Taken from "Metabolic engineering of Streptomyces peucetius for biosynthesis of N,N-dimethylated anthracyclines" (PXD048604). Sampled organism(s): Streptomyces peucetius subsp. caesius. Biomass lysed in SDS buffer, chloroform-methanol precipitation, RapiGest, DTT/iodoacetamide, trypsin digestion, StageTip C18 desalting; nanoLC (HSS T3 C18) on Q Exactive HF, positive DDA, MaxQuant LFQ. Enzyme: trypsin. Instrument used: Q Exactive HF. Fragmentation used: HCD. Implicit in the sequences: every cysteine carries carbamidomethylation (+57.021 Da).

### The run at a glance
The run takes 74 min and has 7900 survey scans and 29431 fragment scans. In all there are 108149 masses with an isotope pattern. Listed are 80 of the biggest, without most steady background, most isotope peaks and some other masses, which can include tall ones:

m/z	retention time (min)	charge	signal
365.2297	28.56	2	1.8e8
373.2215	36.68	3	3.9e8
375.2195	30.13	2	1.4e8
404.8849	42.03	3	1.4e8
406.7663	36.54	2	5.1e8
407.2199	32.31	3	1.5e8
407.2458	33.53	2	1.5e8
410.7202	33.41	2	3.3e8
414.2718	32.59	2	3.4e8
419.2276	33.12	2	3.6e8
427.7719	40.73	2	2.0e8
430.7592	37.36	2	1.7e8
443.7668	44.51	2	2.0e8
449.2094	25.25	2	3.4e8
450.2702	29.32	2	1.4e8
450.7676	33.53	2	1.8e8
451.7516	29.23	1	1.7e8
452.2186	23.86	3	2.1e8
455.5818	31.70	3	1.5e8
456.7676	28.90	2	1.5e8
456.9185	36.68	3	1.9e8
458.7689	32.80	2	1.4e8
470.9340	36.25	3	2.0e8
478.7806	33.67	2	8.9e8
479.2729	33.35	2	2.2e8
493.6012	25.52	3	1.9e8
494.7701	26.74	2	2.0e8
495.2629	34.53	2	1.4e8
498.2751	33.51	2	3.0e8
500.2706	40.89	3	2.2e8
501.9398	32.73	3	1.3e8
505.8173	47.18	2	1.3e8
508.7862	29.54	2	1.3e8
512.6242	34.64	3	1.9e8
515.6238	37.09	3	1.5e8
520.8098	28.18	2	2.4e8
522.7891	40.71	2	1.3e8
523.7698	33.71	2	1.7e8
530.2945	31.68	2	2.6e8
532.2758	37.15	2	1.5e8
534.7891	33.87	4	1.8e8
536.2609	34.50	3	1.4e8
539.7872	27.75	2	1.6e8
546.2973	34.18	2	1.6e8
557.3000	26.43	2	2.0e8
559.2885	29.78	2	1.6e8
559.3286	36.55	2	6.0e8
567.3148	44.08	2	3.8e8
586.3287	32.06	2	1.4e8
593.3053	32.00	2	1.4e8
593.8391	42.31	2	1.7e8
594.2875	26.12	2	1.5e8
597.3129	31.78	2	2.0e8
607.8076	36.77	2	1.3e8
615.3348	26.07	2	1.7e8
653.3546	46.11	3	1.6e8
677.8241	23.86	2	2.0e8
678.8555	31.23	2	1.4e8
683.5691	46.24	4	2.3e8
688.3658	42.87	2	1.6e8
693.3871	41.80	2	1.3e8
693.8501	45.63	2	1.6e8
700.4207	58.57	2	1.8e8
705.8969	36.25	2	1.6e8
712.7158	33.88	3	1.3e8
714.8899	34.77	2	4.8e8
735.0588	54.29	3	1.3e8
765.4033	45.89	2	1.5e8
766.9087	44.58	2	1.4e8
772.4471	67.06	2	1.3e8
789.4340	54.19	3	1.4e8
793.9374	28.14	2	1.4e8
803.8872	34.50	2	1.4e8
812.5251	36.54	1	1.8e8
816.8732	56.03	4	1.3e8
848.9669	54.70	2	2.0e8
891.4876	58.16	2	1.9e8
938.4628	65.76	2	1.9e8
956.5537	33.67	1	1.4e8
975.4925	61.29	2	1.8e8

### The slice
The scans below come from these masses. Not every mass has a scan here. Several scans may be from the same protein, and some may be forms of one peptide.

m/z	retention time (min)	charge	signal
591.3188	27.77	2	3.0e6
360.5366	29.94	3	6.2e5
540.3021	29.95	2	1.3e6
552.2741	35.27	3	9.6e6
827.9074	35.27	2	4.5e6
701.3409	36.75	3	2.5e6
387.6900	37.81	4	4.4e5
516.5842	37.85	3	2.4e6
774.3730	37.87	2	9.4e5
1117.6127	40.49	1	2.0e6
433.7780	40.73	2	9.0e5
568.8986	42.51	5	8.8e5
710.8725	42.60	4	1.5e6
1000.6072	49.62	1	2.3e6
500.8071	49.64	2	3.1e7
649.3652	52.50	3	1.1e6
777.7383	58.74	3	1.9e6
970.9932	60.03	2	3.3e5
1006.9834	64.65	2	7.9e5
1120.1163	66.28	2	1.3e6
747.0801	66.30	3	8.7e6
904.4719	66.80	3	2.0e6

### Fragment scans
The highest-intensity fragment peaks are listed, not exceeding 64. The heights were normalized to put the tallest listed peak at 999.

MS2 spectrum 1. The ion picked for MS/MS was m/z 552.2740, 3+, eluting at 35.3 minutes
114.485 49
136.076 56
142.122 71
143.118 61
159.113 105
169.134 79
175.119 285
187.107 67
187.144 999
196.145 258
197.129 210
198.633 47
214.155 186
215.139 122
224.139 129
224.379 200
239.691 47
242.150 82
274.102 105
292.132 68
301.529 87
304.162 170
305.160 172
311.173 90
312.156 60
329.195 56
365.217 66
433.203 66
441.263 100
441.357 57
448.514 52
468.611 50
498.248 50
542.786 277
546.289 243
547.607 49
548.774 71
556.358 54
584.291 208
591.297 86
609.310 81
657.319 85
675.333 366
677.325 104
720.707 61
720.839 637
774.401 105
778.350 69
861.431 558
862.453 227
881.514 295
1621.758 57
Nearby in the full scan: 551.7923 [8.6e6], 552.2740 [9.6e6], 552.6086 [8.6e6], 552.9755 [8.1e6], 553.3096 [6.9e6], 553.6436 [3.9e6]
Interpretation: TLSGEATSLADYRDR
Conf.: 0.99
Runners-up: none found
What each peak is: Y immonium = 136.076; y1 = 175.119; a2 = 187.144; b2-18 = 197.129; b2 = 215.139; internal SGE = 274.102; y4(2+) = 305.160; y8(2+) = 498.248; y9(2+) = 548.774; y10(2+) = 584.291; y4-18 = 591.297; y4 = 609.310; y12(2+) = 677.325; y13(2+) = 720.839; y6-17 = 778.350

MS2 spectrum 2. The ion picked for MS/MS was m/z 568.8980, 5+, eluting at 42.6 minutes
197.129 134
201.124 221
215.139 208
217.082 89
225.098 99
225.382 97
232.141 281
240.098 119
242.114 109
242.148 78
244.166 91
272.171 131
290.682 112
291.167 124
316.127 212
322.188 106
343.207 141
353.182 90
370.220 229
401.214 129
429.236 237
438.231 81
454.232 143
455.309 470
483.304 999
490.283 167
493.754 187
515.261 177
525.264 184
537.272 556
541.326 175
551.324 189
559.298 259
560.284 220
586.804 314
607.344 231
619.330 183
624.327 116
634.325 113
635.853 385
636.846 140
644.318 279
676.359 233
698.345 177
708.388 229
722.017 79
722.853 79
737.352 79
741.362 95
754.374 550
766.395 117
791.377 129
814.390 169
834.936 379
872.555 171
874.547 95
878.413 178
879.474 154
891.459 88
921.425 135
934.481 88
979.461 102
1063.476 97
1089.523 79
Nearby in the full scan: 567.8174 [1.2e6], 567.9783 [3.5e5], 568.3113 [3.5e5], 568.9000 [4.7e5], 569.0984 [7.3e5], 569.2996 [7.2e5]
Interpretation: RVNLPPAPRPDGPWDVSEVSRPGEGR
Conf.: 0.99
Runners-up: none found
What each peak is: internal SE = 217.082; y2 = 232.141; b5(2+) = 290.682; internal VSR = 343.207; b3 = 370.220; y8(2+) = 429.236; a4 = 455.309; b4 = 483.304; y9(2+) = 493.754; y5 = 515.261; y10(2+) = 537.272; y11(2+) = 586.804; b11(2+) = 607.344; b12(2+) = 635.853; y12(2+) = 644.318; y19(3+) = 698.345; y20(3+) = 722.017; y13(2+) = 737.352; y7-17 = 741.362; y21(3+) = 754.374; y15(2+) = 814.390; b15(2+) = 834.936

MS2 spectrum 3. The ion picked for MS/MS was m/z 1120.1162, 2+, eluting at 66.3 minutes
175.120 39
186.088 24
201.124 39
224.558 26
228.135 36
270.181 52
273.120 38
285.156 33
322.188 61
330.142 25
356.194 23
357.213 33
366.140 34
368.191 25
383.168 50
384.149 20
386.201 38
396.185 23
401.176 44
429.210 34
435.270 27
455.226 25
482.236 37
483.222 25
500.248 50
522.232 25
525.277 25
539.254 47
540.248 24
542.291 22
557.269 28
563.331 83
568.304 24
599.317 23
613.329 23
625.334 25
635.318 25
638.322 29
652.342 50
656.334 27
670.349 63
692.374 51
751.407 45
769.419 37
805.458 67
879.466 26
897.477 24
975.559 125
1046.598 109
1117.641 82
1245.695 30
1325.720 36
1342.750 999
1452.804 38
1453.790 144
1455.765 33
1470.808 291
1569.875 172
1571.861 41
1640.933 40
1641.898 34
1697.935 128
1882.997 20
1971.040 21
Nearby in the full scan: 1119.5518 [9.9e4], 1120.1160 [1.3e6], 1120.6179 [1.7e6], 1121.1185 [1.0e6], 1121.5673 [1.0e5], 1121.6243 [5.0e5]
Interpretation: GVISGQGAVQPQAAGLLEQIFR
Conf.: 0.99
Runners-up: none found
What each peak is: y1 = 175.120; internal GQ = 186.088; internal IS = 201.124; internal VQ = 228.135; b3 = 270.181; internal SGQ = 273.120; y2 = 322.188; internal SGQG = 330.142; internal QGAV = 356.194; b4 = 357.213; internal PQAA = 368.191; internal ISGQ = 386.201; y3 = 435.270; b6 = 542.291; y4 = 563.331; b7 = 599.317; b8-18 = 652.342; b8 = 670.349; y5 = 692.374; b9-18 = 751.407; b9 = 769.419; y6 = 805.458; b10-18 = 879.466; b10 = 897.477; y8 = 975.559; y9 = 1046.598; y10 = 1117.641; y11 = 1245.695; y12-17 = 1325.720; y12 = 1342.750; y13-18 = 1452.804; y13-17 = 1453.790; y13 = 1470.808; y14 = 1569.875; y15 = 1640.933; y16 = 1697.935; y18 = 1882.997

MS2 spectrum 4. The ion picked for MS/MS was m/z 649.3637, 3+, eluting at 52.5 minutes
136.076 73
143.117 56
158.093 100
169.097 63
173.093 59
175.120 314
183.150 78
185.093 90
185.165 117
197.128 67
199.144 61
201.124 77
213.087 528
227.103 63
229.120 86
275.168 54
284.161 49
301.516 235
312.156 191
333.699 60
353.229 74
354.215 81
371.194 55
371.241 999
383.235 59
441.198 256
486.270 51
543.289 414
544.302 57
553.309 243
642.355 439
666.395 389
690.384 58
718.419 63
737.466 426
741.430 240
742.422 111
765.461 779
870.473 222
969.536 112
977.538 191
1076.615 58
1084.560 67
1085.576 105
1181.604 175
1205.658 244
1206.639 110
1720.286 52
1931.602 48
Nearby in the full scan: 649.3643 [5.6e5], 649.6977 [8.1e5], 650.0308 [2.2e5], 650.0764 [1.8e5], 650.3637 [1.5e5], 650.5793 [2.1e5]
Interpretation: ARVPELVPDVEVVGDPVR
Conf.: 0.99
Runners-up: none found
What each peak is: y1-17 = 158.093; y1 = 175.120; internal PD-28 = 185.093; internal VP = 197.128; internal VV = 199.144; internal VE-28 = 201.124; internal PD = 213.087; internal PE = 227.103; internal VE = 229.120; internal VPD = 312.156; b6(2+) = 333.699; y3-18 = 353.229; y3-17 = 354.215; internal VVGD = 371.194; y3 = 371.241; b7(2+) = 383.235; internal PDVE = 441.198; y4 = 486.270; y5 = 543.289; b5 = 553.309; y6 = 642.355; b6 = 666.395; a7 = 737.466; y7 = 741.430; b7 = 765.461; y8 = 870.473; y9 = 969.536; b9 = 977.538; b10 = 1076.615; y10 = 1084.560; y11 = 1181.604; b11 = 1205.658

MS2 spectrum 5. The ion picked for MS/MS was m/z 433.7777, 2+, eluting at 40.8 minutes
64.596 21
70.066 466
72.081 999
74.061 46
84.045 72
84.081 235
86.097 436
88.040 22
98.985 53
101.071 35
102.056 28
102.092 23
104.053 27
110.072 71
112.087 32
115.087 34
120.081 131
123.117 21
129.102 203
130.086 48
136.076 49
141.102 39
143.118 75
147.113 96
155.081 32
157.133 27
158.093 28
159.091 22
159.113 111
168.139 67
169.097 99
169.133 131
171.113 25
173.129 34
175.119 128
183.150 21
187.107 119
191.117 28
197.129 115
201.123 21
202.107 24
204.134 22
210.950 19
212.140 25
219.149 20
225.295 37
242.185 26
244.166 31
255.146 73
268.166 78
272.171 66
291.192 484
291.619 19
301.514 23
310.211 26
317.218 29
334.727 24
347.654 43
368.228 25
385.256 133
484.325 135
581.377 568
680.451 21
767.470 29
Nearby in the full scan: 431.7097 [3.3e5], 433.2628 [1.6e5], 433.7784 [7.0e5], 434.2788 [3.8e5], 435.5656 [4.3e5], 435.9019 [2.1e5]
Interpretation: VSVPVLPR
Conf.: 0.99
Runners-up: none found
What each peak is: P immonium = 70.066; V immonium = 72.081; L/I immonium = 86.097; R-17 immonium = 112.087; y1-17 = 158.093; a2 = 159.113; b2-18 = 169.097; internal VP-28 = 169.133; y1 = 175.119; b2 = 187.107; internal VP = 197.129; y2-17 = 255.146; b3-18 = 268.166; y2 = 272.171; y5(2+) = 291.192; internal PVL = 310.211; y3-17 = 368.228; y3 = 385.256; y4 = 484.325; y5 = 581.377; y6 = 680.451; y7 = 767.470

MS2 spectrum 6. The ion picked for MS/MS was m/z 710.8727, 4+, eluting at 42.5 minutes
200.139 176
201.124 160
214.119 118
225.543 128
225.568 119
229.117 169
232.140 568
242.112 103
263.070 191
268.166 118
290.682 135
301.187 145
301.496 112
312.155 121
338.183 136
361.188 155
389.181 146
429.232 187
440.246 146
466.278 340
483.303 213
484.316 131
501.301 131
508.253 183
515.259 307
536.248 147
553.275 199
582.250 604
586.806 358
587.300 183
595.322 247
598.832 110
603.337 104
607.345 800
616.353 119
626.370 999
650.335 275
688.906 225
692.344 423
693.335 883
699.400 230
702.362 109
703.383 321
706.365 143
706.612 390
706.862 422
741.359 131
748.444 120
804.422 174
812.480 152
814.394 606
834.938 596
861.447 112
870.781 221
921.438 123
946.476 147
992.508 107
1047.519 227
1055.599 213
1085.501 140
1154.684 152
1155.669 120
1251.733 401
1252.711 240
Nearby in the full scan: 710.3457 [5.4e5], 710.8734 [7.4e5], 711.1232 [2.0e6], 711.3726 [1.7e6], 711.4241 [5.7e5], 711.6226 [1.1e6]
Same neutral mass as scan 2, at another charge and at about the same time. Shared peaks include that scan's b5(2+), b11(2+), b15(2+), y2, y5, y8(2+), y11(2+) and y15(2+).
Interpretation: RVNLPPAPRPDGPWDVSEVSRPGEGR
Conf.: 0.90
Runners-up: none found
What each peak is: y2 = 232.140; b5(2+) = 290.682; y3 = 361.188; y8(2+) = 429.232; b4-17 = 466.278; b4 = 483.303; b9(2+) = 501.301; y5 = 515.259; y11(2+) = 586.806; b11-17(2+) = 598.832; b11(2+) = 607.345; internal PPAPRP = 616.353; precursor-18(4+) = 706.365; precursor-17(4+) = 706.612; precursor-17(4+)+i = 706.862; y7-17 = 741.359; b7 = 748.444; y15(2+) = 814.394; b15(2+) = 834.938; b18(2+) = 992.508; b12-18 = 1252.711

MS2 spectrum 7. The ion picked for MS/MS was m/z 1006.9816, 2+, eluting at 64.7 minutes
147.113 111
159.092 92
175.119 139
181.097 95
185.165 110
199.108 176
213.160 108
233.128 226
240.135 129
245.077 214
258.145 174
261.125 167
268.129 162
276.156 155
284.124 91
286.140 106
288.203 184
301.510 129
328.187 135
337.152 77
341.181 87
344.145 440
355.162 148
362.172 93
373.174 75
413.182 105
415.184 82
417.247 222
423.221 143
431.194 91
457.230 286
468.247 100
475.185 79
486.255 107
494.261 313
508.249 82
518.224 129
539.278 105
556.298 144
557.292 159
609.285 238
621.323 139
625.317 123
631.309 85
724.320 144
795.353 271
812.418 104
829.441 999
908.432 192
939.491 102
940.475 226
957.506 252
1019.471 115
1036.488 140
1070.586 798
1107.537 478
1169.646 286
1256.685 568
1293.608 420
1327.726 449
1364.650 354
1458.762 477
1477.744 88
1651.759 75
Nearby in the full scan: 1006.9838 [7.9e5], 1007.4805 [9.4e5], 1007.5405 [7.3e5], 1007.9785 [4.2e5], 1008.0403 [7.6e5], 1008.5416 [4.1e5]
Interpretation: YPTSSLAWAQLADDAFEK
Conf.: 0.99
Runners-up: none found
What each peak is: y1 = 147.113; W immonium = 159.092; a2 = 233.128; y2-18 = 258.145; b2 = 261.125; internal PTS-18 = 268.129; y2 = 276.156; internal PTS = 286.140; b3 = 362.172; internal PTSS = 373.174; internal LADD = 415.184; y3 = 423.221; b4-18 = 431.194; internal PTSSL = 486.255; y4 = 494.261; b5-18 = 518.224; internal PTSSLA = 557.292; y5 = 609.285; b6-18 = 631.309; y6 = 724.320; y7 = 795.353; y8 = 908.432; y9-17 = 1019.471; y9 = 1036.488; y10 = 1107.537; y11 = 1293.608; y12 = 1364.650; y13 = 1477.744

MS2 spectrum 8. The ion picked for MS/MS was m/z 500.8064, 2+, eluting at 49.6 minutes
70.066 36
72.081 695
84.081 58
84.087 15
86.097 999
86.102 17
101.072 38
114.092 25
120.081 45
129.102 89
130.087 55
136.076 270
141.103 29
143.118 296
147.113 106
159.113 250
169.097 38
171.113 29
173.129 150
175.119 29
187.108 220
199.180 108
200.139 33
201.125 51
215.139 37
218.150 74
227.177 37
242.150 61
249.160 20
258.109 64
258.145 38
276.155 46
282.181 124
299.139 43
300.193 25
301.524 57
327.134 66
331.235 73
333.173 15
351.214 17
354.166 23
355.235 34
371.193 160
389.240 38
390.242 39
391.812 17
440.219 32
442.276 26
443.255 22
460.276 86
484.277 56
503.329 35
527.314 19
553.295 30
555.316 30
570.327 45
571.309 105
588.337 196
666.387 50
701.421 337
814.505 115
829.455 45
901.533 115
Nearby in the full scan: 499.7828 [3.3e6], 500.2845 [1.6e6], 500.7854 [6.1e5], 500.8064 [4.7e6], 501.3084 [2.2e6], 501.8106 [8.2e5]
Interpretation: VSILQEIAK
Conf.: 0.99
Runners-up: none found
What each peak is: V immonium = 72.081; K-17 immonium = 84.081; L/I immonium = 86.097; Q immonium = 101.072; y1-18 = 129.102; y1-17 = 130.087; y1 = 147.113; a2 = 159.113; b2-18 = 169.097; b2 = 187.108; internal IL-28 = 199.180; y2-18 = 200.139; y2-17 = 201.125; y2 = 218.150; internal IL = 227.177; internal LQ = 242.150; internal QE = 258.109; b3-18 = 282.181; b3 = 300.193; y3 = 331.235; y6(2+) = 351.214; internal ILQ = 355.235; internal LQE = 371.193; y4-17 = 443.255; y4 = 460.276; internal ILQE = 484.277; y5-18 = 570.327; y5-17 = 571.309; y5 = 588.337; y6 = 701.421; y7 = 814.505; y8 = 901.533

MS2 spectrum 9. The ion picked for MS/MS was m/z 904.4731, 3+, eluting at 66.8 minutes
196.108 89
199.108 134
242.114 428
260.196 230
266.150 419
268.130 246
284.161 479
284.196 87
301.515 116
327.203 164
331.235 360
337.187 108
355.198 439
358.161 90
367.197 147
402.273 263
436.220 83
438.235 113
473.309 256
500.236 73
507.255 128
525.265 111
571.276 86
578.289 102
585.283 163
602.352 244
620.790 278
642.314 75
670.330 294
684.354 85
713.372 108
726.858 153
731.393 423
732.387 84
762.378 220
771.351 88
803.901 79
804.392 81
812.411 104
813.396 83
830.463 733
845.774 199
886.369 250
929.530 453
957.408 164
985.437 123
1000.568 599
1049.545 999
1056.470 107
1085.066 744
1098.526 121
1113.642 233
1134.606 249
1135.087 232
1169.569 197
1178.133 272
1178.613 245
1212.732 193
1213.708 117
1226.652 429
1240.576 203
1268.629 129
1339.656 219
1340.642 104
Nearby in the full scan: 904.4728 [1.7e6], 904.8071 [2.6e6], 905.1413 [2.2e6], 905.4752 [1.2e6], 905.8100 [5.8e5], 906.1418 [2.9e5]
Interpretation: ASTPSVAPCERVEDVLAVVEEAAALK
Conf.: 0.99
Runners-up: none found
What each peak is: internal TP = 199.108; b3-18 = 242.114; y2 = 260.196; internal PSV-18 = 266.150; internal PSV = 284.161; internal VLA = 284.196; internal AAAL = 327.203; y3 = 331.235; internal PSVA = 355.198; internal VEE = 358.161; y4 = 402.273; y5 = 473.309; b6-18 = 525.265; y6 = 602.352; y7 = 731.393; internal PCERVE = 771.351; y8 = 830.463; y9 = 929.530; y10 = 1000.568; y19(2+) = 1049.545; y20(2+) = 1085.066; y11 = 1113.642; y21(2+) = 1134.606; y22(2+) = 1178.133; y12 = 1212.732; y23(2+) = 1226.652

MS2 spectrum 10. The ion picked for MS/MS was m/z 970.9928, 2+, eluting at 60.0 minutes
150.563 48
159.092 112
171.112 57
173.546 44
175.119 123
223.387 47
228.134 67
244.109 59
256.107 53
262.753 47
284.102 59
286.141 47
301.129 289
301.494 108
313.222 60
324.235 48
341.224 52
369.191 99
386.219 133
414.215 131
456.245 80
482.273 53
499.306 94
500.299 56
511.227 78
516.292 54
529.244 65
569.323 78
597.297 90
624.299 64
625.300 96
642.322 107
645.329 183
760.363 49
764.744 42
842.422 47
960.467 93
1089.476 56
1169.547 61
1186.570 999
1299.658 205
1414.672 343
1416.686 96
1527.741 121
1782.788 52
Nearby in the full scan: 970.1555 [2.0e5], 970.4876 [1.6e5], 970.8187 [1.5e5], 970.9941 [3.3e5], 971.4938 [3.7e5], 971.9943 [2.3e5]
Interpretation: WGGLIDLPETVDEQAAAR
Conf.: 0.99
Runners-up: none found
What each peak is: W immonium = 159.092; internal GL = 171.112; y1 = 175.119; internal GGL = 228.134; b2 = 244.109; b3 = 301.129; a4 = 386.219; b4 = 414.215; y5 = 516.292; b6 = 642.322; y6 = 645.329; y7 = 760.363; y9 = 960.467; y11-17 = 1169.547; y11 = 1186.570; y12 = 1299.658; y13 = 1414.672; y14 = 1527.741

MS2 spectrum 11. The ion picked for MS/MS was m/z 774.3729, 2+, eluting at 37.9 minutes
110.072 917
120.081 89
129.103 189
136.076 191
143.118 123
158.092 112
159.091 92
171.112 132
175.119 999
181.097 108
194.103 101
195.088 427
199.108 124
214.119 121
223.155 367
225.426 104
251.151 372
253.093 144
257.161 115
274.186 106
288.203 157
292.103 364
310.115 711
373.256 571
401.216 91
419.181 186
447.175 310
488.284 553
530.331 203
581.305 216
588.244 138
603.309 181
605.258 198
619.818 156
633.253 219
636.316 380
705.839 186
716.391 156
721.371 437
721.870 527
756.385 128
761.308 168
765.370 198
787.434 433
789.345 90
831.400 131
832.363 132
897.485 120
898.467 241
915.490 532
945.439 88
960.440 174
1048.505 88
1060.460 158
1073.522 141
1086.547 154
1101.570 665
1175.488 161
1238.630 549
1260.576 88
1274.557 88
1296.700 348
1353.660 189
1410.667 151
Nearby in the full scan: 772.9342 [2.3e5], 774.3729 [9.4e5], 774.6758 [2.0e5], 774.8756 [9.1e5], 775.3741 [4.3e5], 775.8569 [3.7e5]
Interpretation: HGDHWQALDDVVR
Conf.: 0.99
Runners-up: none found
What each peak is: H immonium = 110.072; y1-17 = 158.092; W immonium = 159.091; y1 = 175.119; b2 = 195.088; internal DH = 253.093; y2-17 = 257.161; y2 = 274.186; b3-18 = 292.103; b3 = 310.115; y3 = 373.256; a4 = 419.181; b4 = 447.175; y4 = 488.284; b10(2+) = 588.244; y5 = 603.309; a5 = 605.258; y10(2+) = 619.818; b5 = 633.253; y12(2+) = 705.839; y6 = 716.391; b6 = 761.308; precursor-18(2+) = 765.370; y7 = 787.434; y8-18 = 897.485; y8-17 = 898.467; y8 = 915.490; b8 = 945.439; b9 = 1060.460; y9 = 1101.570; b10 = 1175.488; y10 = 1238.630; b11 = 1274.557; y11 = 1353.660; y12 = 1410.667

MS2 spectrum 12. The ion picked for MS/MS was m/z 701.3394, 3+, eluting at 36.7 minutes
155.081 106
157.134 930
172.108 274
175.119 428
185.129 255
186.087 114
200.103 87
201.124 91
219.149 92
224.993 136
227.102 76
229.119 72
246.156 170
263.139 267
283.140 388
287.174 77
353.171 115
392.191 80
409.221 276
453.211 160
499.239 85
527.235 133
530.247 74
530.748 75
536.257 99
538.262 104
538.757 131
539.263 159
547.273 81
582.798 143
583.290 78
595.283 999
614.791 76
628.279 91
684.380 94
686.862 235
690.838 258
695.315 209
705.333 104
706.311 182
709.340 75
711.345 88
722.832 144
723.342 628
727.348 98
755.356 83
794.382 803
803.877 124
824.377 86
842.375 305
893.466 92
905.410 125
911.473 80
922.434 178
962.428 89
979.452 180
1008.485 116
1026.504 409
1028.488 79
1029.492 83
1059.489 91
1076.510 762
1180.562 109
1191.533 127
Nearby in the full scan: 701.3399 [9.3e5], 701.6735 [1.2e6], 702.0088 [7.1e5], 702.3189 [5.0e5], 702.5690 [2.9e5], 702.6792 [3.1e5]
Interpretation: ALFGNAHTVDPGQAQGEYAR
Conf.: 0.99
Runners-up: none found
What each peak is: internal PG = 155.081; a2 = 157.134; internal QA-28 = 172.108; y1 = 175.119; b2 = 185.129; internal NA = 186.087; internal QA = 200.103; internal TV = 201.124; y2 = 246.156; internal PGQ = 283.140; y6-18(2+) = 353.171; y3-17 = 392.191; y3 = 409.221; y8-17(2+) = 453.211; y10-17(2+) = 530.247; y10-17(2+)+i = 530.748; y4 = 538.262; y10(2+) = 538.757; y10(2+)+i = 539.263; y5 = 595.283; y6-18 = 705.333; y6-17 = 706.311; b7 = 711.345; y6 = 723.342; y7 = 794.382; b9-18 = 893.466; y8-17 = 905.410; b9 = 911.473; y8 = 922.434; y9-17 = 962.428; y9 = 979.452; b10-18 = 1008.485; b10 = 1026.504; y10-17 = 1059.489; y10 = 1076.510; b12 = 1180.562; y11 = 1191.533

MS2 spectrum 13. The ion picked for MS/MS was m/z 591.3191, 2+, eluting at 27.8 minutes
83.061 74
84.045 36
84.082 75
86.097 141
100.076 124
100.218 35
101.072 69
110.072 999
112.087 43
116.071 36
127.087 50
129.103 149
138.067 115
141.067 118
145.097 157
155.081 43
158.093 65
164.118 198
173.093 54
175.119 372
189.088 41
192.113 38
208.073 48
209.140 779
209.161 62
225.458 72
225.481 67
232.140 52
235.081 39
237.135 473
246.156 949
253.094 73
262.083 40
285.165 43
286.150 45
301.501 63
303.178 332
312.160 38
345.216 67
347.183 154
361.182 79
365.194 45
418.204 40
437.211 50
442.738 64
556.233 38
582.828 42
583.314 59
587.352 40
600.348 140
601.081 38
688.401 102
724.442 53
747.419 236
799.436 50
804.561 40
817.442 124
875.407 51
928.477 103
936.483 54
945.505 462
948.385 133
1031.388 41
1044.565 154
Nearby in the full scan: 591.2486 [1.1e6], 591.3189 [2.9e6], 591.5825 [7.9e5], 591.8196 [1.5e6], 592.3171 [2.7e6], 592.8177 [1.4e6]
Interpretation: HVQETLIDAR
Conf.: 0.99
Runners-up: none found
What each peak is: E-18 immonium = 84.045; L/I immonium = 86.097; Q immonium = 101.072; H immonium = 110.072; R-17 immonium = 112.087; y1-17 = 158.093; y1 = 175.119; a2 = 209.140; b2 = 237.135; y2 = 246.156; b3-18 = 347.183; y3 = 361.182; b3 = 365.194; y5 = 587.352; y6 = 688.401; y7-18 = 799.436; y7 = 817.442; y8-17 = 928.477; b8 = 936.483; y8 = 945.505; y9 = 1044.565

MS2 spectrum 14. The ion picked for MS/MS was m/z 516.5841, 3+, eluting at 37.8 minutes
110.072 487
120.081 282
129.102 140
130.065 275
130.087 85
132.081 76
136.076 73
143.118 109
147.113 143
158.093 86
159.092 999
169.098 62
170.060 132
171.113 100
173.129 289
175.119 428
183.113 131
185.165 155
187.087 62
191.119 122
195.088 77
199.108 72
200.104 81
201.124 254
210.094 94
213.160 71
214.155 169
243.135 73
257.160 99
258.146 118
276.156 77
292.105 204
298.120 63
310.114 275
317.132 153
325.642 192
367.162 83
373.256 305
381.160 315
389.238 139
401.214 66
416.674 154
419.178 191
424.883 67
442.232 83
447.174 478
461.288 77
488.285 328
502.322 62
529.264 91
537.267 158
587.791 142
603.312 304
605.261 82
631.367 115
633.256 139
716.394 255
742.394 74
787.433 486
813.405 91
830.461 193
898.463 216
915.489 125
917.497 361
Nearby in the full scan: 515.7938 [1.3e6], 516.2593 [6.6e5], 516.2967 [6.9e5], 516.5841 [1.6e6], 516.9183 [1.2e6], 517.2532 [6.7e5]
The same neutral mass as scan 11, at another charge and at about the same time. Recurring here: scan 11's b5, y1, y3, y4, y5, y6, y7 and y8.
Interpretation: HGDHWQALDDVVR
Conf.: 0.99
Runners-up: none found
What each peak is: H immonium = 110.072; y1-17 = 158.093; W immonium = 159.092; y1 = 175.119; b2 = 195.088; internal QA = 200.104; y2-17 = 257.160; b3-18 = 292.105; b3 = 310.114; b5(2+) = 317.132; y3 = 373.256; b6(2+) = 381.160; b7(2+) = 416.674; a4 = 419.178; b4 = 447.174; y4 = 488.285; y5 = 603.312; a5 = 605.261; b5 = 633.256; y6 = 716.394; y7 = 787.433; y8-17 = 898.463; y8 = 915.489

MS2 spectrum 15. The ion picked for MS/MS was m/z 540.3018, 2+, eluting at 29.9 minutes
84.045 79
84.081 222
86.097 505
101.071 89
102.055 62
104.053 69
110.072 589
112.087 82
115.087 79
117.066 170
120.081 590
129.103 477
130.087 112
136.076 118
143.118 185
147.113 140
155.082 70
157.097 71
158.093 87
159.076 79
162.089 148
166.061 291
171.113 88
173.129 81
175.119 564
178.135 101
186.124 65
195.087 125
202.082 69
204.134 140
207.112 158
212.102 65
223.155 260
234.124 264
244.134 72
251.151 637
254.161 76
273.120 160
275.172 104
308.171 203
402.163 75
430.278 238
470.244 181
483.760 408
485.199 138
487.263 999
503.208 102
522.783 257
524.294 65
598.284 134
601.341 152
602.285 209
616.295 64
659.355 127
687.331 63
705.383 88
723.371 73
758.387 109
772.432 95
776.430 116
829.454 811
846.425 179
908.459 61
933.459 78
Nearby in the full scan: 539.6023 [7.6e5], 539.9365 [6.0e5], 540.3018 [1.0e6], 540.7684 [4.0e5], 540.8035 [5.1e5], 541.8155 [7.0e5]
Interpretation: LHGLNDIAAR
Conf.: 0.99
Runners-up: none found
What each peak is: L/I immonium = 86.097; H immonium = 110.072; R-17 immonium = 112.087; y1-17 = 158.093; y1 = 175.119; a2 = 223.155; b2 = 251.151; b3 = 308.171; y4 = 430.278; y9(2+) = 483.760; y7 = 772.432; y8 = 829.454

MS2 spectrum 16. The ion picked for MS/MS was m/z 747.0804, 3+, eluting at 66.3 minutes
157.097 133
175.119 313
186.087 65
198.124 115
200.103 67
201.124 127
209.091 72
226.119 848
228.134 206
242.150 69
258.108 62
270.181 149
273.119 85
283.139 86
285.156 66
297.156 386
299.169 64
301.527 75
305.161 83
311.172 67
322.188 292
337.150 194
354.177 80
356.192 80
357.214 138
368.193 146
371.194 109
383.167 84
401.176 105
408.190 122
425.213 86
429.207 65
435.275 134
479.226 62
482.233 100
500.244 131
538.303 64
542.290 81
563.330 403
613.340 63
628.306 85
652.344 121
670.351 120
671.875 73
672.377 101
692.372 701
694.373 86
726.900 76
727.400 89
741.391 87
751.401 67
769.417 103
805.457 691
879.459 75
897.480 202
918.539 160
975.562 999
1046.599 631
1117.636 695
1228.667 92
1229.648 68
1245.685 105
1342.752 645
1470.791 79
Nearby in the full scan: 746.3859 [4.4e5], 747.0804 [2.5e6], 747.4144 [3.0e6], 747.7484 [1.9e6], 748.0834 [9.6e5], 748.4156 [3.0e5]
The same neutral mass as scan 3, at another charge and at about the same time. The peaks in common include that scan's y5, y6, y8, y9, y10, y11, y12 and y13.
Interpretation: GVISGQGAVQPQAAGLLEQIFR
Conf.: 0.99
Runners-up: none found
What each peak is: b2 = 157.097; y1 = 175.119; internal GQ = 186.087; internal QP-28 = 198.124; internal QA = 200.103; internal IS = 201.124; internal QP = 226.119; internal VQ = 228.134; internal QI = 242.150; internal EQ = 258.108; b3 = 270.181; internal SGQ = 273.119; internal PQA = 297.156; internal AVQ = 299.169; y2-17 = 305.161; y2 = 322.188; internal QPQ = 354.177; internal QGAV = 356.192; b4 = 357.214; internal PQAA = 368.193; internal LEQ = 371.194; internal QPQA = 425.213; y3 = 435.275; b6 = 542.290; y4 = 563.330; b8-18 = 652.344; b8 = 670.351; y12(2+) = 671.875; y12(2+)+i = 672.377; y5 = 692.372; y13-18(2+) = 726.900; y13-17(2+) = 727.400; b9-18 = 751.401; b9 = 769.417; y6 = 805.457; b10-18 = 879.459; b10 = 897.480; y7 = 918.539; y8 = 975.562; y9 = 1046.599; y10 = 1117.636; y11-17 = 1228.667; y11 = 1245.685; y12 = 1342.752; y13 = 1470.791

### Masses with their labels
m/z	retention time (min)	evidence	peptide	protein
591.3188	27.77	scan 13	HVQETLIDAR	-
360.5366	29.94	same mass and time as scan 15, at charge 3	LHGLNDIAAR	-
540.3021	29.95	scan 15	LHGLNDIAAR	-
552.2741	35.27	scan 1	TLSGEATSLADYRDR	-
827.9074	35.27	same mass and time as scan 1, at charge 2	TLSGEATSLADYRDR	-
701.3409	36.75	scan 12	ALFGNAHTVDPGQAQGEYAR	-
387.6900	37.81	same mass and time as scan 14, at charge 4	HGDHWQALDDVVR	-
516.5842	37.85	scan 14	HGDHWQALDDVVR	-
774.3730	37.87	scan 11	HGDHWQALDDVVR	-
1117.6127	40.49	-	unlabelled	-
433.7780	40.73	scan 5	VSVPVLPR	-
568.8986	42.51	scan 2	RVNLPPAPRPDGPWDVSEVSRPGEGR	DUF3710 domain-containing protein (A0ABY6IG91)
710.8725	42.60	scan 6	RVNLPPAPRPDGPWDVSEVSRPGEGR	DUF3710 domain-containing protein (A0ABY6IG91)
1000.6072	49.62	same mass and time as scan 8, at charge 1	VSILQEIAK	-
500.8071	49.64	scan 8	VSILQEIAK	-
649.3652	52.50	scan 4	ARVPELVPDVEVVGDPVR	Cysteine desulfurase/sulfurtransferase TusA family protein (A0ABY6I3Z0)
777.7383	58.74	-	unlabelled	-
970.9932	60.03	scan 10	WGGLIDLPETVDEQAAAR	-
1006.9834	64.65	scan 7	YPTSSLAWAQLADDAFEK	-
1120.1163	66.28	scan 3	GVISGQGAVQPQAAGLLEQIFR	DUF3710 domain-containing protein (A0ABY6IG91)
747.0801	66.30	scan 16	GVISGQGAVQPQAAGLLEQIFR	DUF3710 domain-containing protein (A0ABY6IG91)
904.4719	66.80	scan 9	ASTPSVAPCERVEDVLAVVEEAAALK	-

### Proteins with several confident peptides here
- Scans 2, 3, 6 and 16: 2 peptides of DUF3710 domain-containing protein (OGH68_28015, A0ABY6IG91). These scans cover residues 38-63 and 175-196 of its 255 residues.